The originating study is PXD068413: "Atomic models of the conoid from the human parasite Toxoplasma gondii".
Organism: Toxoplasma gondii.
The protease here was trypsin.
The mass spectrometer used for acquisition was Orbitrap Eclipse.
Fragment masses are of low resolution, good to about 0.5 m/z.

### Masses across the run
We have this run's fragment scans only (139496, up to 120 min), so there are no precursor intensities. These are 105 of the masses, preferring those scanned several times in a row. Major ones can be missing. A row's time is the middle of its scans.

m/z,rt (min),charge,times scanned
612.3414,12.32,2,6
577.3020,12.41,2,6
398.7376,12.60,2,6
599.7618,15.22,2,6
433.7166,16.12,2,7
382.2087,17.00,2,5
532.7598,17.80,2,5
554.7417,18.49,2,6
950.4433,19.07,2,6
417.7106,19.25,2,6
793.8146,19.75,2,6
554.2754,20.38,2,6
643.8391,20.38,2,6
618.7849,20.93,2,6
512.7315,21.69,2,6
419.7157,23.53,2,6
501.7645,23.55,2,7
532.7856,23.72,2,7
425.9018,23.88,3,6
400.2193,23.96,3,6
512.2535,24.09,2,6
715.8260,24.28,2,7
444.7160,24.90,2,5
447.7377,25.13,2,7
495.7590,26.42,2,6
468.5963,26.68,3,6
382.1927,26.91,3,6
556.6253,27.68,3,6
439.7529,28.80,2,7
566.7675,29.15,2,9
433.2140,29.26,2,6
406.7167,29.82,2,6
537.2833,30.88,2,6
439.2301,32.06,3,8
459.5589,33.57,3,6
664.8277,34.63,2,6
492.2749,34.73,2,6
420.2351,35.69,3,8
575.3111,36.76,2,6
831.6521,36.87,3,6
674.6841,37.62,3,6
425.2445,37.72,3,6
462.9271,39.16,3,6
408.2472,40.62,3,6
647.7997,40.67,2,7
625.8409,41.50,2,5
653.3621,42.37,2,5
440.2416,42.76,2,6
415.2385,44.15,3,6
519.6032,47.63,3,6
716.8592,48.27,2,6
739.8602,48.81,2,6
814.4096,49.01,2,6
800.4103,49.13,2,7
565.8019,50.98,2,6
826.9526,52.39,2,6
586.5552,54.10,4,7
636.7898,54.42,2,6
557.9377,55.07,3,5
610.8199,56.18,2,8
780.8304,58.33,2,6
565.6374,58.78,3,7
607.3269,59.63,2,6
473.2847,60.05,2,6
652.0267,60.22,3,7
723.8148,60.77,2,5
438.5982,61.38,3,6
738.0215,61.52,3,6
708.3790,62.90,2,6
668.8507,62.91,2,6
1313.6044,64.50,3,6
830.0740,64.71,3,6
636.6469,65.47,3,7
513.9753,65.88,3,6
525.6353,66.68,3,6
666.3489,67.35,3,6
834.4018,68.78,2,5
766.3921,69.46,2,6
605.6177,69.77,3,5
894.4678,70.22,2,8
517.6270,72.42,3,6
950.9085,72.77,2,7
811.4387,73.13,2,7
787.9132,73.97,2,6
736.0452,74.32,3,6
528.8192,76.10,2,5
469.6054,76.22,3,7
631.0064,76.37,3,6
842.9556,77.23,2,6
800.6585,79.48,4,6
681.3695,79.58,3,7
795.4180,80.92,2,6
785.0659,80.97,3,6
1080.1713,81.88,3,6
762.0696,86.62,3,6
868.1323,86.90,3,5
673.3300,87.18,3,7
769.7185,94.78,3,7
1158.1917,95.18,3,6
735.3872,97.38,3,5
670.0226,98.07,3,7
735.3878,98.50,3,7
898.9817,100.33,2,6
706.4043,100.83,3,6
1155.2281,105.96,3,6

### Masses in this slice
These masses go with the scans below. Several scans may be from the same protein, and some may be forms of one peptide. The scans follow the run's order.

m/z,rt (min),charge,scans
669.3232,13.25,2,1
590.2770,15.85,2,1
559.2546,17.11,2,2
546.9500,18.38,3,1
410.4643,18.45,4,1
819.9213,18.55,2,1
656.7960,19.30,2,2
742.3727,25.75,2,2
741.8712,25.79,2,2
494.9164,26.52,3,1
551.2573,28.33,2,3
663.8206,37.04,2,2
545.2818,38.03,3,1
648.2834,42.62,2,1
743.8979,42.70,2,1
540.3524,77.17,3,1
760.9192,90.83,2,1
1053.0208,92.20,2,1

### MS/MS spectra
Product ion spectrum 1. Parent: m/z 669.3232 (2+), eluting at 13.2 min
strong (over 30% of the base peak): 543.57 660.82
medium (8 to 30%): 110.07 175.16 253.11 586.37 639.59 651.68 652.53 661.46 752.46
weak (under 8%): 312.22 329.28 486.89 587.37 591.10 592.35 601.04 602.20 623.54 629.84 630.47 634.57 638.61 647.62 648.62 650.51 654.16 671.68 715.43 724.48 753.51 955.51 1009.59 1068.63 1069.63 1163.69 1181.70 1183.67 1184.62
Candidate peptides:
#1 HDLTREPC[+57.0215]PGR, 0.99
From: Mitochondrial inner membrane translocase subunit TIM17, putative (TGME49_312220, S8EUJ4)
Fragment ions:
175.16	y1+
329.28	y3+
586.37	y5+
715.43	y6+
486.89	y8++
543.57	y9++
601.04	y10++
253.11	b2+
623.54	b5+
752.46	b6+
1009.59	b8+
1163.69	b10+
955.51	y8-NH3+
1068.63	y9-NH3+
1183.67	y10-NH3+
724.48	a6+
587.37	y5+ M+1
753.51	b6+ M+1
1069.63	y9-NH3+ M+1
1184.62	y10-NH3+ M+1

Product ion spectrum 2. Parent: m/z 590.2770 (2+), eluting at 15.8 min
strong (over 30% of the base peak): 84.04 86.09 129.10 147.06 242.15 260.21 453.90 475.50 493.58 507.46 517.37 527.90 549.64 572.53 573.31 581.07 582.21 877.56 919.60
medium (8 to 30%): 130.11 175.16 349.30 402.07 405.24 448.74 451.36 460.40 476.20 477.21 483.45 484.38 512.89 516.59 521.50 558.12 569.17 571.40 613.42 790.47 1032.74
Candidate peptides: unidentified

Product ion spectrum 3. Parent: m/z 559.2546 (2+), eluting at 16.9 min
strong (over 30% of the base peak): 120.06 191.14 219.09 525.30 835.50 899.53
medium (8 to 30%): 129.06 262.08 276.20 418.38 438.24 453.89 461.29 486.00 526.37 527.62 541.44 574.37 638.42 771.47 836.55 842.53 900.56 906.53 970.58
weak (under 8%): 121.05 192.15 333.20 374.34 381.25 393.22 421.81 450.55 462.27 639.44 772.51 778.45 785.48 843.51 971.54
Candidate peptides:
#1 FAGGM[+15.9949]LSGSM[+15.9949]K, 0.99
From: Mitochondrial inner membrane translocase subunit TIM17, putative (TGME49_312220, S8EUJ4)
Fragment ions:
381.25	y3+
438.24	y4+
525.30	y5+
638.42	y6+
785.48	y7+
393.22	y7++
842.53	y8+
421.81	y8++
899.53	y9+
450.55	y9++
970.58	y10+
486.00	y10++
219.09	b2+
276.20	b3+
333.20	b4+
191.14	a2+
526.37	y5+ M+1
639.44	y6+ M+1
843.51	y8+ M+1
900.56	y9+ M+1

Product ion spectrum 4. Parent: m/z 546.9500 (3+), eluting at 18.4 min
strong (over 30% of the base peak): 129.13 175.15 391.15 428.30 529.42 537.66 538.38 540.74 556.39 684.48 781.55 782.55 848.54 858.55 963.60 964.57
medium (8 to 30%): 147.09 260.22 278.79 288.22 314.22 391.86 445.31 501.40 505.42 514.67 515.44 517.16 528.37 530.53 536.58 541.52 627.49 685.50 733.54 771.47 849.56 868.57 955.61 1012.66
Candidate peptides:
#1 RAAEQAGSSPSFFKR, 0.99
From: Mitochondrial inner membrane translocase subunit TIM17, putative (TGME49_312220, S8EUJ4)
Fragment ions:
175.15	y1+
781.55	y6+
868.57	y7+
1012.66	y9+
428.30	b4+
556.39	b5+
278.79	b5++
627.49	b6+
314.22	b6++
771.47	b8+
858.55	b9+
538.38	b5-H2O+
129.13	a1+
528.37	a5+
684.48	y5+ or b7+
955.61	y8+ or b10+
782.55	y6+ M+1

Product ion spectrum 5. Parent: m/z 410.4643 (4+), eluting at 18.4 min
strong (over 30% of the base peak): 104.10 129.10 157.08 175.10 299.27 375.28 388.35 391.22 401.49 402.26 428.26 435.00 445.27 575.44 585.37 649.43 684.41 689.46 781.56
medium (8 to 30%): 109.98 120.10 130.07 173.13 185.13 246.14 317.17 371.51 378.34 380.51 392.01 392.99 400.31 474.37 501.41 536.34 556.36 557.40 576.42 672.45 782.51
The same neutral mass as scan 4, at another charge and at about the same time. The peaks in common include scan 4's b4+, b5+, y1+ and y6+.
Candidate peptides:
#1 RAAEQAGSSPSFFKR, 0.99
From: Mitochondrial inner membrane translocase subunit TIM17, putative (TGME49_312220, S8EUJ4)
Fragment ions:
175.10	y1+
781.56	y6+
435.00	y7++
299.27	b3+
428.26	b4+
556.36	b5+
157.08	y1-H2O+
129.10	a1+
400.31	a4+
684.41	y5+ or b7+
120.10	Imm-F
782.51	y6+ M+1

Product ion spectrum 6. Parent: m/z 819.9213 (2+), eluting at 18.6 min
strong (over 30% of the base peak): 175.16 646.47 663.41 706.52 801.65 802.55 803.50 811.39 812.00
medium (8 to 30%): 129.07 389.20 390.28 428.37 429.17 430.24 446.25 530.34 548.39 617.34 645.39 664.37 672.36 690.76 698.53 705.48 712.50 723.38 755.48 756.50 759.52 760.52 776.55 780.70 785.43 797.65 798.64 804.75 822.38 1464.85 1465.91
Candidate peptides:
#1 RAAEQAGSSPSFFKR, 0.60
#2 something else, 0.40
From: Mitochondrial inner membrane translocase subunit TIM17, putative (TGME49_312220, S8EUJ4), if the peptide is right
Fragment ions:
175.16	y1+
706.52	y13++
428.37	b4+
1464.85	b14+
129.07	a1+
811.39	precursor-H2O++
1465.91	b14+ M+1

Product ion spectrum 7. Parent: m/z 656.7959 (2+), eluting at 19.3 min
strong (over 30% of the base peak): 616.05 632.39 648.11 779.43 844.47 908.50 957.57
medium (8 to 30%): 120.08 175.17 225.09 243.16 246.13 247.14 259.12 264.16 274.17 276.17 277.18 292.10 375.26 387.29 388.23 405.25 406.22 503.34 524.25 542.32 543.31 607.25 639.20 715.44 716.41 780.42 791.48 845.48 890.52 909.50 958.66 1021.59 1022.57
Candidate peptides:
#1 QYLEM[+15.9949]EQAER, 0.99
From: Mitochondrial inner membrane translocase subunit TIM17, putative (TGME49_312220, S8EUJ4)
Fragment ions:
175.17	y1+
375.26	y3+
503.34	y4+
632.39	y5+
779.43	y6+
908.50	y7+
1021.59	y8+
292.10	b2+
405.25	b3+
274.17	b2-H2O+
387.29	b3-H2O+
388.23	b3-NH3+
264.16	a2+
648.11	precursor-H2O++
780.42	y6+ M+1
909.50	y7+ M+1
1022.57	y8+ M+1

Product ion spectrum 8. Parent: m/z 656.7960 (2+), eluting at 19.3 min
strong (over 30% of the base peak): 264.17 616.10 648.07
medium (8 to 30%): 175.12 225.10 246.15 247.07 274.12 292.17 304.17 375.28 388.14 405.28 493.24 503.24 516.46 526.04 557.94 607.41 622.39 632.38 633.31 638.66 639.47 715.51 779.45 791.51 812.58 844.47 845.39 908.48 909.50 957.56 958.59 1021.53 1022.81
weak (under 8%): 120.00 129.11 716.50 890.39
Same precursor as scan 7 and at about the same time. The peaks in common include that scan's b3+, y1+, y3+, y4+, y5+, y6+, y7+ and y8+.
Candidate peptides:
#1 QYLEM[+15.9949]EQAER, 0.99
From: Mitochondrial inner membrane translocase subunit TIM17, putative (TGME49_312220, S8EUJ4)
Fragment ions:
175.12	y1+
304.17	y2+
375.28	y3+
503.24	y4+
632.38	y5+
779.45	y6+
908.48	y7+
1021.53	y8+
292.17	b2+
405.28	b3+
890.39	y7-H2O+
274.12	b2-H2O+
516.46	b4-H2O+
264.17	a2+
648.07	precursor-H2O++
633.31	y5+ M+1
909.50	y7+ M+1

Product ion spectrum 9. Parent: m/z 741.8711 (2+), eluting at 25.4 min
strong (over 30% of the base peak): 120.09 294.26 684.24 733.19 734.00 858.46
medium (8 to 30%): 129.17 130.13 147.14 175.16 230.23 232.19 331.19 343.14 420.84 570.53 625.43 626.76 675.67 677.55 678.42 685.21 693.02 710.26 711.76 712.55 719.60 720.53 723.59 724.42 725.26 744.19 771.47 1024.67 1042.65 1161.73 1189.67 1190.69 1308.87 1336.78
Relative to scan 4, this peptide measures about 156.10 Da lighter. Recurring here: scan 4's b8+ and b9+. Shifted by that mass: scan 4's y6+ to 625.43 (y5+ here), y7+ to 712.55 (y6+ here).
Candidate peptides:
#1 RAAEQAGSSPSFFK, 0.90
From: Mitochondrial inner membrane translocase subunit TIM17, putative (TGME49_312220, S8EUJ4)
Fragment ions:
147.14	y1+
294.26	y2+
625.43	y5+
712.55	y6+
684.24	b7+
771.47	b8+
858.46	b9+
1042.65	b11+
1189.67	b12+
1336.78	b13+
1024.67	b11-H2O+
129.17	a1+ or y1-H2O+
733.19	precursor-H2O++
120.09	Imm-F
685.21	b7+ M+1
1190.69	b12+ M+1

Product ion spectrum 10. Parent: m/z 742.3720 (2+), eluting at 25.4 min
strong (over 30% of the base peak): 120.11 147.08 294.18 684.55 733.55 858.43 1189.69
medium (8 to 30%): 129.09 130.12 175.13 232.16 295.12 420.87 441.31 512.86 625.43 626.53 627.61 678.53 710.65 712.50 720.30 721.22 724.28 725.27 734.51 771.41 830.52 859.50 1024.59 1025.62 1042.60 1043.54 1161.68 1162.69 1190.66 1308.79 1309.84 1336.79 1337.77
Candidate peptides:
#1 RAAEQAGSSPSFFK isolated at M+1, 0.99
From: Mitochondrial inner membrane translocase subunit TIM17, putative (TGME49_312220, S8EUJ4)
Fragment ions:
147.08	y1+
294.18	y2+
441.31	y3+
625.43	y5+
712.50	y6+
627.61	b6+
684.55	b7+
771.41	b8+
858.43	b9+
1042.60	b11+
1189.69	b12+
1336.79	b13+
1024.59	b11-H2O+
830.52	a9+
1161.68	a12+
129.09	a1+ or y1-H2O+
1308.79	y13-H2O+ or a13+
120.11	Imm-F
859.50	b9+ M+1
1043.54	b11+ M+1
1190.66	b12+ M+1
1337.77	b13+ M+1

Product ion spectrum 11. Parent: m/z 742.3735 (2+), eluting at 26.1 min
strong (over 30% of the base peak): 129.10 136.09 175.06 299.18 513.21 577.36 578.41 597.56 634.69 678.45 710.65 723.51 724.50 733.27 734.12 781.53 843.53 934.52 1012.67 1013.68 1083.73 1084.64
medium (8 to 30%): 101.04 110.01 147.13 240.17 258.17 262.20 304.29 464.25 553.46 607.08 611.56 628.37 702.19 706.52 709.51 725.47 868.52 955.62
Candidate peptides:
#1 AAEQAGSSPSFFKR isolated at M+1, 0.99
From: Mitochondrial inner membrane translocase subunit TIM17, putative (TGME49_312220, S8EUJ4)
Fragment ions:
175.06	y1+
597.56	y4+
781.53	y6+
955.62	y8+
1012.67	y9+
1083.73	y10+
706.52	y13++
702.19	b8+
868.52	y7+ or b10-H2O+
733.27	precursor-H2O++
1013.68	y9+ M+1

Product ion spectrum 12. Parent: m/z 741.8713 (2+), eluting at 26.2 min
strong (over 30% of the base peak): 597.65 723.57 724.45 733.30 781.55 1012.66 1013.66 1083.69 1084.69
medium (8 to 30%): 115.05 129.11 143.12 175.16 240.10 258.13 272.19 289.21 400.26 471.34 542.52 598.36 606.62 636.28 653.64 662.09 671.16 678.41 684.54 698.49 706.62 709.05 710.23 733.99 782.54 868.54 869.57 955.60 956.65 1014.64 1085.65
Relative to scan 5, the neutral mass is about 156.10 Da lighter. Shared peaks include scan 5's y1+ and y6+. Shifted by that mass: scan 5's b3+ to 143.12 (b2+ here), b4+ to 272.19 (b3+ here), b5+ to 400.26 (b4+ here).
Candidate peptides:
#1 AAEQAGSSPSFFKR, 0.99
From: Mitochondrial inner membrane translocase subunit TIM17, putative (TGME49_312220, S8EUJ4)
Fragment ions:
175.16	y1+
684.54	y5+
781.55	y6+
868.54	y7+
955.60	y8+
1012.66	y9+
1083.69	y10+
542.52	y10++
606.62	y11++
671.16	y12++
706.62	y13++
143.12	b2+
272.19	b3+
400.26	b4+
471.34	b5+
662.09	y12-H2O++
598.36	b7-NH3+
115.05	a2+
597.65	y11-H2O++ or y4+
733.30	precursor-H2O++
782.54	y6+ M+1
1013.66	y9+ M+1
1084.69	y10+ M+1

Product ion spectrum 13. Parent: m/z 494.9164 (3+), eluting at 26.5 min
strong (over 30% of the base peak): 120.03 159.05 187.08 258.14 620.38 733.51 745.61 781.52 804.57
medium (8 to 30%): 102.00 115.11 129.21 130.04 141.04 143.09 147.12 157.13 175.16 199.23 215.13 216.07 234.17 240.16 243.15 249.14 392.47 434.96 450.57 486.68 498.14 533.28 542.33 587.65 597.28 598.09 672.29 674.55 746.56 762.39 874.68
Same neutral mass as scan 12, at another charge and at about the same time. Recurring here: scan 12's b2+, y1+, y6+ and y10++.
Candidate peptides:
#1 AAEQAGSSPSFFKR, 0.99
From: Mitochondrial inner membrane translocase subunit TIM17, putative (TGME49_312220, S8EUJ4)
Fragment ions:
175.16	y1+
781.52	y6+
542.33	y10++
143.09	b2+
157.13	y1-H2O+
115.11	a2+
434.96	y7++ or b10-H2O++
597.28	y4+ or b7-H2O+
120.03	Imm-F

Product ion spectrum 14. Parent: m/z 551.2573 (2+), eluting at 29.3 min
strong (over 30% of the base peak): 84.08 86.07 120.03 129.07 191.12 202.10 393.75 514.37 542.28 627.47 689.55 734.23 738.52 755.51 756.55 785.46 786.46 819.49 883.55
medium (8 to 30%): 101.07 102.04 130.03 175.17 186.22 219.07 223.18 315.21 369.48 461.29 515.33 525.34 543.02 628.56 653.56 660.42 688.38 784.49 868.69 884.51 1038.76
Relative to scan 3, the neutral mass is about 15.99 Da lighter. Shared peaks include that scan's b2+ and y5+. Moved by the same mass: that scan's y9+ to 883.55.
Candidate peptides:
#1 FAGGMLSGSM[+15.9949]K, 0.55
#2 something else, 0.45
From: Mitochondrial inner membrane translocase subunit TIM17, putative (TGME49_312220, S8EUJ4), if the peptide is right
Fragment ions:
525.34	y5+
883.55	y9+
219.07	b2+
129.07	y1-H2O+
315.21	b4-H2O+
191.12	a2+
542.28	precursor-H2O++
86.07	Imm-L/I
884.51	y9+ M+1

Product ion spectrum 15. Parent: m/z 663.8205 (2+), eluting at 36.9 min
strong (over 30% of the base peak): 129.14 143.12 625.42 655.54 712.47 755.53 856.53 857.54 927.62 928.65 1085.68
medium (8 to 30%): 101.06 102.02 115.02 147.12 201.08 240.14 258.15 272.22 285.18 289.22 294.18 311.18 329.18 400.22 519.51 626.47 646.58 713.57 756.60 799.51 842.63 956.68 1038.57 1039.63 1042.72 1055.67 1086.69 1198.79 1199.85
Relative to scan 9, this peptide measures about 156.10 Da lighter. Recurring here: scan 9's y1+, y2+, y5+ and y6+.
Candidate peptides:
#1 AAEQAGSSPSFFK, 0.99
From: Mitochondrial inner membrane translocase subunit TIM17, putative (TGME49_312220, S8EUJ4)
Fragment ions:
147.12	y1+
294.18	y2+
625.42	y5+
712.47	y6+
799.51	y7+
856.53	y8+
927.62	y9+
1055.67	y10+
143.12	b2+
272.22	b3+
400.22	b4+
129.14	y1-H2O+
1038.57	y10-NH3+
519.51	y10-H2O++
626.47	y5+ M+1
713.57	y6+ M+1
857.54	y8+ M+1
928.65	y9+ M+1

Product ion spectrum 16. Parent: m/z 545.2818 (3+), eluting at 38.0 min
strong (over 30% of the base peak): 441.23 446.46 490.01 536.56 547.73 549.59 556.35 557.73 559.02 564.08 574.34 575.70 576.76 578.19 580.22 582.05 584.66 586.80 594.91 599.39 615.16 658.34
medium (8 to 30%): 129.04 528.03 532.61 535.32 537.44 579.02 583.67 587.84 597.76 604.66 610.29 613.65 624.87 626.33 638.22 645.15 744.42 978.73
Candidate peptides:
#1 ESAASPLPHGLPTGSGR, 0.99
From: Ulp1 protease family, C-terminal catalytic domain-containing protein (TGME49_214470, S8G4G1)
Fragment ions:
574.34	y6+
744.42	y8+
441.23	y9++
978.73	y10+
490.01	y10++
594.91	y12++
658.34	b14++
638.22	b7-H2O+ or y13++

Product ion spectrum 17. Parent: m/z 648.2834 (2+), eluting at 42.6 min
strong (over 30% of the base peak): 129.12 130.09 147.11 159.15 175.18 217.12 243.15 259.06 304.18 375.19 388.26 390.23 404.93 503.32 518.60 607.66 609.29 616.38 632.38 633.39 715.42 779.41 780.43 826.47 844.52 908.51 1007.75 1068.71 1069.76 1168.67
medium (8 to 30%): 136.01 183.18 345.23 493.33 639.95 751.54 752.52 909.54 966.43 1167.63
Compared with scan 7, this peptide measures about 17.02 Da lighter. The peaks in common include scan 7's y1+, y3+, y4+, y5+, y6+ and y7+. Shifted by that mass: scan 7's b3+ to 388.26.
Candidate peptides:
#1 [-17.0265]-QYLEM[+15.9949]EQAER, 0.99
From: Mitochondrial inner membrane translocase subunit TIM17, putative (TGME49_312220, S8EUJ4)
Fragment ions:
175.18	y1+
304.18	y2+
375.19	y3+
503.32	y4+
632.38	y5+
779.41	y6+
390.23	y6++
908.51	y7+
388.26	b3+
1167.63	y9-NH3+
136.01	Imm-Y
633.39	y5+ M+1
909.54	y7+ M+1

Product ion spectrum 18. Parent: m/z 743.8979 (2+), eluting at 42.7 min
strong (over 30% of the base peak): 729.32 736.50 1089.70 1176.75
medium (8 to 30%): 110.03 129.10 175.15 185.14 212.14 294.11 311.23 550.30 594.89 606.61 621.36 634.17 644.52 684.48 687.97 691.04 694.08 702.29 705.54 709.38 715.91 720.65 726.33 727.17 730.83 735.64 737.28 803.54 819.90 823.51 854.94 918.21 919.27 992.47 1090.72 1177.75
Candidate peptides:
#1 NPVSPSLQTSSLTR, 0.90
From: PHD-finger domain-containing protein (TGME49_241850, S8F497)
Fragment ions:
175.15	y1+
992.47	y9+
1089.70	y10+
1176.75	y11+
212.14	b2+
311.23	b3+
823.51	b8+
294.11	b3-NH3+
1090.72	y10+ M+1
1177.75	y11+ M+1

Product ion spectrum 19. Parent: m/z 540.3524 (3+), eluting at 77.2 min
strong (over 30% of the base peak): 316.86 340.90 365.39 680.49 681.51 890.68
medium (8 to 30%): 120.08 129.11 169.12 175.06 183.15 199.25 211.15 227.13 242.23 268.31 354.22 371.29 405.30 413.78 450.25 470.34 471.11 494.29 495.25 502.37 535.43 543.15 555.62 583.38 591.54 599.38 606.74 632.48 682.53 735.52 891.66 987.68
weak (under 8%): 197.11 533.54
Candidate peptides:
#1 LKVPPPPPLPLVPVR, 0.99
From: Ulp1 protease family, C-terminal catalytic domain-containing protein (TGME49_214470, S8G4G1)
Fragment ions:
175.06	y1+
371.29	y3+
470.34	y4+
583.38	y5+
680.49	y6+
340.90	y6++
890.68	y8+
987.68	y9+
494.29	y9++
543.15	y10++
591.54	y11++
242.23	b2+
535.43	b5+
268.31	b5++
632.48	b6+
316.86	b6++
365.39	b7++
413.78	b8++
354.22	y3-NH3+
681.51	y6+ M+1
891.66	y8+ M+1

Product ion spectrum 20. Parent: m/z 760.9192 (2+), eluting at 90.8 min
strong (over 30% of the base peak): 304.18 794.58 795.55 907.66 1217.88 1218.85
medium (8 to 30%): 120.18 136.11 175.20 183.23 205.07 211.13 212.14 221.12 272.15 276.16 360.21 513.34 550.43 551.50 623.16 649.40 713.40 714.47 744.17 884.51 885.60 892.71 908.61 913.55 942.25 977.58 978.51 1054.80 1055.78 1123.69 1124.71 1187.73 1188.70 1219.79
Candidate peptides:
#1 M[+15.9949]GVYFLPALGIAPR, 0.99
From: Embryo sac development arrest EDA7, putative (TGME49_295320, S8GKW1)
Fragment ions:
175.20	y1+
272.15	y2+
513.34	y5+
794.58	y8+
907.66	y9+
1054.80	y10+
1217.88	y11+
205.07	b2+
304.18	b3+
276.16	a3+
136.11	Imm-Y
795.55	y8+ M+1
908.61	y9+ M+1
1055.78	y10+ M+1
1218.85	y11+ M+1

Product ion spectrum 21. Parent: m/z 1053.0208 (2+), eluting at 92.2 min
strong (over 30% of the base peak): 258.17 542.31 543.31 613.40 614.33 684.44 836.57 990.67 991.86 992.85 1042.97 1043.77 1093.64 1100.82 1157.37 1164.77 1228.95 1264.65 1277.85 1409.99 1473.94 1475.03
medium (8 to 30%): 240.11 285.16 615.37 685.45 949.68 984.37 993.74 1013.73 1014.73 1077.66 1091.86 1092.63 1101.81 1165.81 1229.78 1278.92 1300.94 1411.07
Candidate peptides:
#1 EDSWNPVLSGALTGGVLSM[+15.9949]R, 0.90
From: Mitochondrial inner membrane translocase subunit TIM17, putative (TGME49_312220, S8EUJ4)
Fragment ions:
836.57	y8+
949.68	y9+
1077.66	y11+
1164.77	y12+
1277.85	y13+
1473.94	y15+
614.33	b5-H2O+
1165.81	y12+ M+1
1278.92	y13+ M+1
1475.03	y15+ M+1

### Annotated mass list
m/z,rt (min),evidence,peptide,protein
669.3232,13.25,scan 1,HDLTREPC[+57.0215]PGR,"Mitochondrial inner membrane translocase subunit TIM17, putative (S8EUJ4)"
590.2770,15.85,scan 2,no label,-
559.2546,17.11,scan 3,FAGGM[+15.9949]LSGSM[+15.9949]K,"Mitochondrial inner membrane translocase subunit TIM17, putative (S8EUJ4)"
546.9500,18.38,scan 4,RAAEQAGSSPSFFKR,"Mitochondrial inner membrane translocase subunit TIM17, putative (S8EUJ4)"
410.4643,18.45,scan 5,RAAEQAGSSPSFFKR,"Mitochondrial inner membrane translocase subunit TIM17, putative (S8EUJ4)"
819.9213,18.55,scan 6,RAAEQAGSSPSFFKR (uncertain),"Mitochondrial inner membrane translocase subunit TIM17, putative (S8EUJ4), if the peptide is right"
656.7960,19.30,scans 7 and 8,QYLEM[+15.9949]EQAER,"Mitochondrial inner membrane translocase subunit TIM17, putative (S8EUJ4)"
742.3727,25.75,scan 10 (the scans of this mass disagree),RAAEQAGSSPSFFK isolated at M+1,"Mitochondrial inner membrane translocase subunit TIM17, putative (S8EUJ4)"
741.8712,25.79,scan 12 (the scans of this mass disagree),AAEQAGSSPSFFKR,"Mitochondrial inner membrane translocase subunit TIM17, putative (S8EUJ4)"
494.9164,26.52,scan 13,AAEQAGSSPSFFKR,"Mitochondrial inner membrane translocase subunit TIM17, putative (S8EUJ4)"
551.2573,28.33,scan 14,FAGGMLSGSM[+15.9949]K (uncertain),"Mitochondrial inner membrane translocase subunit TIM17, putative (S8EUJ4), if the peptide is right"
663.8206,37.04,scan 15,AAEQAGSSPSFFK,"Mitochondrial inner membrane translocase subunit TIM17, putative (S8EUJ4)"
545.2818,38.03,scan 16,ESAASPLPHGLPTGSGR,"Ulp1 protease family, C-terminal catalytic domain-containing protein (S8G4G1)"
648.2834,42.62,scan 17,[-17.0265]-QYLEM[+15.9949]EQAER,"Mitochondrial inner membrane translocase subunit TIM17, putative (S8EUJ4)"
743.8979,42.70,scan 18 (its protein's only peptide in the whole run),NPVSPSLQTSSLTR,PHD-finger domain-containing protein (S8F497) (rests on one peptide)
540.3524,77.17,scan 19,LKVPPPPPLPLVPVR,"Ulp1 protease family, C-terminal catalytic domain-containing protein (S8G4G1)"
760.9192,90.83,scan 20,M[+15.9949]GVYFLPALGIAPR,"Embryo sac development arrest EDA7, putative (S8GKW1)"
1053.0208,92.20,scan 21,EDSWNPVLSGALTGGVLSM[+15.9949]R,"Mitochondrial inner membrane translocase subunit TIM17, putative (S8EUJ4)"

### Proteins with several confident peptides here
- Scans 1, 3, 4, 5, 7, 8, 9, 10, 11, 12, 13, 15, 17 and 21: 8 peptides of Mitochondrial inner membrane translocase subunit TIM17, putative (TGME49_312220, S8EUJ4). These scans cover residues 5-15, 49-59, 89-108 and 151-175 of its 213 residues. Scans 6 and 14 may belong here too.
- Scans 16 and 19: 2 peptides of Ulp1 protease family, C-terminal catalytic domain-containing protein (TGME49_214470, S8G4G1). These scans cover residues 170-186 and 506-520 of its 771 residues.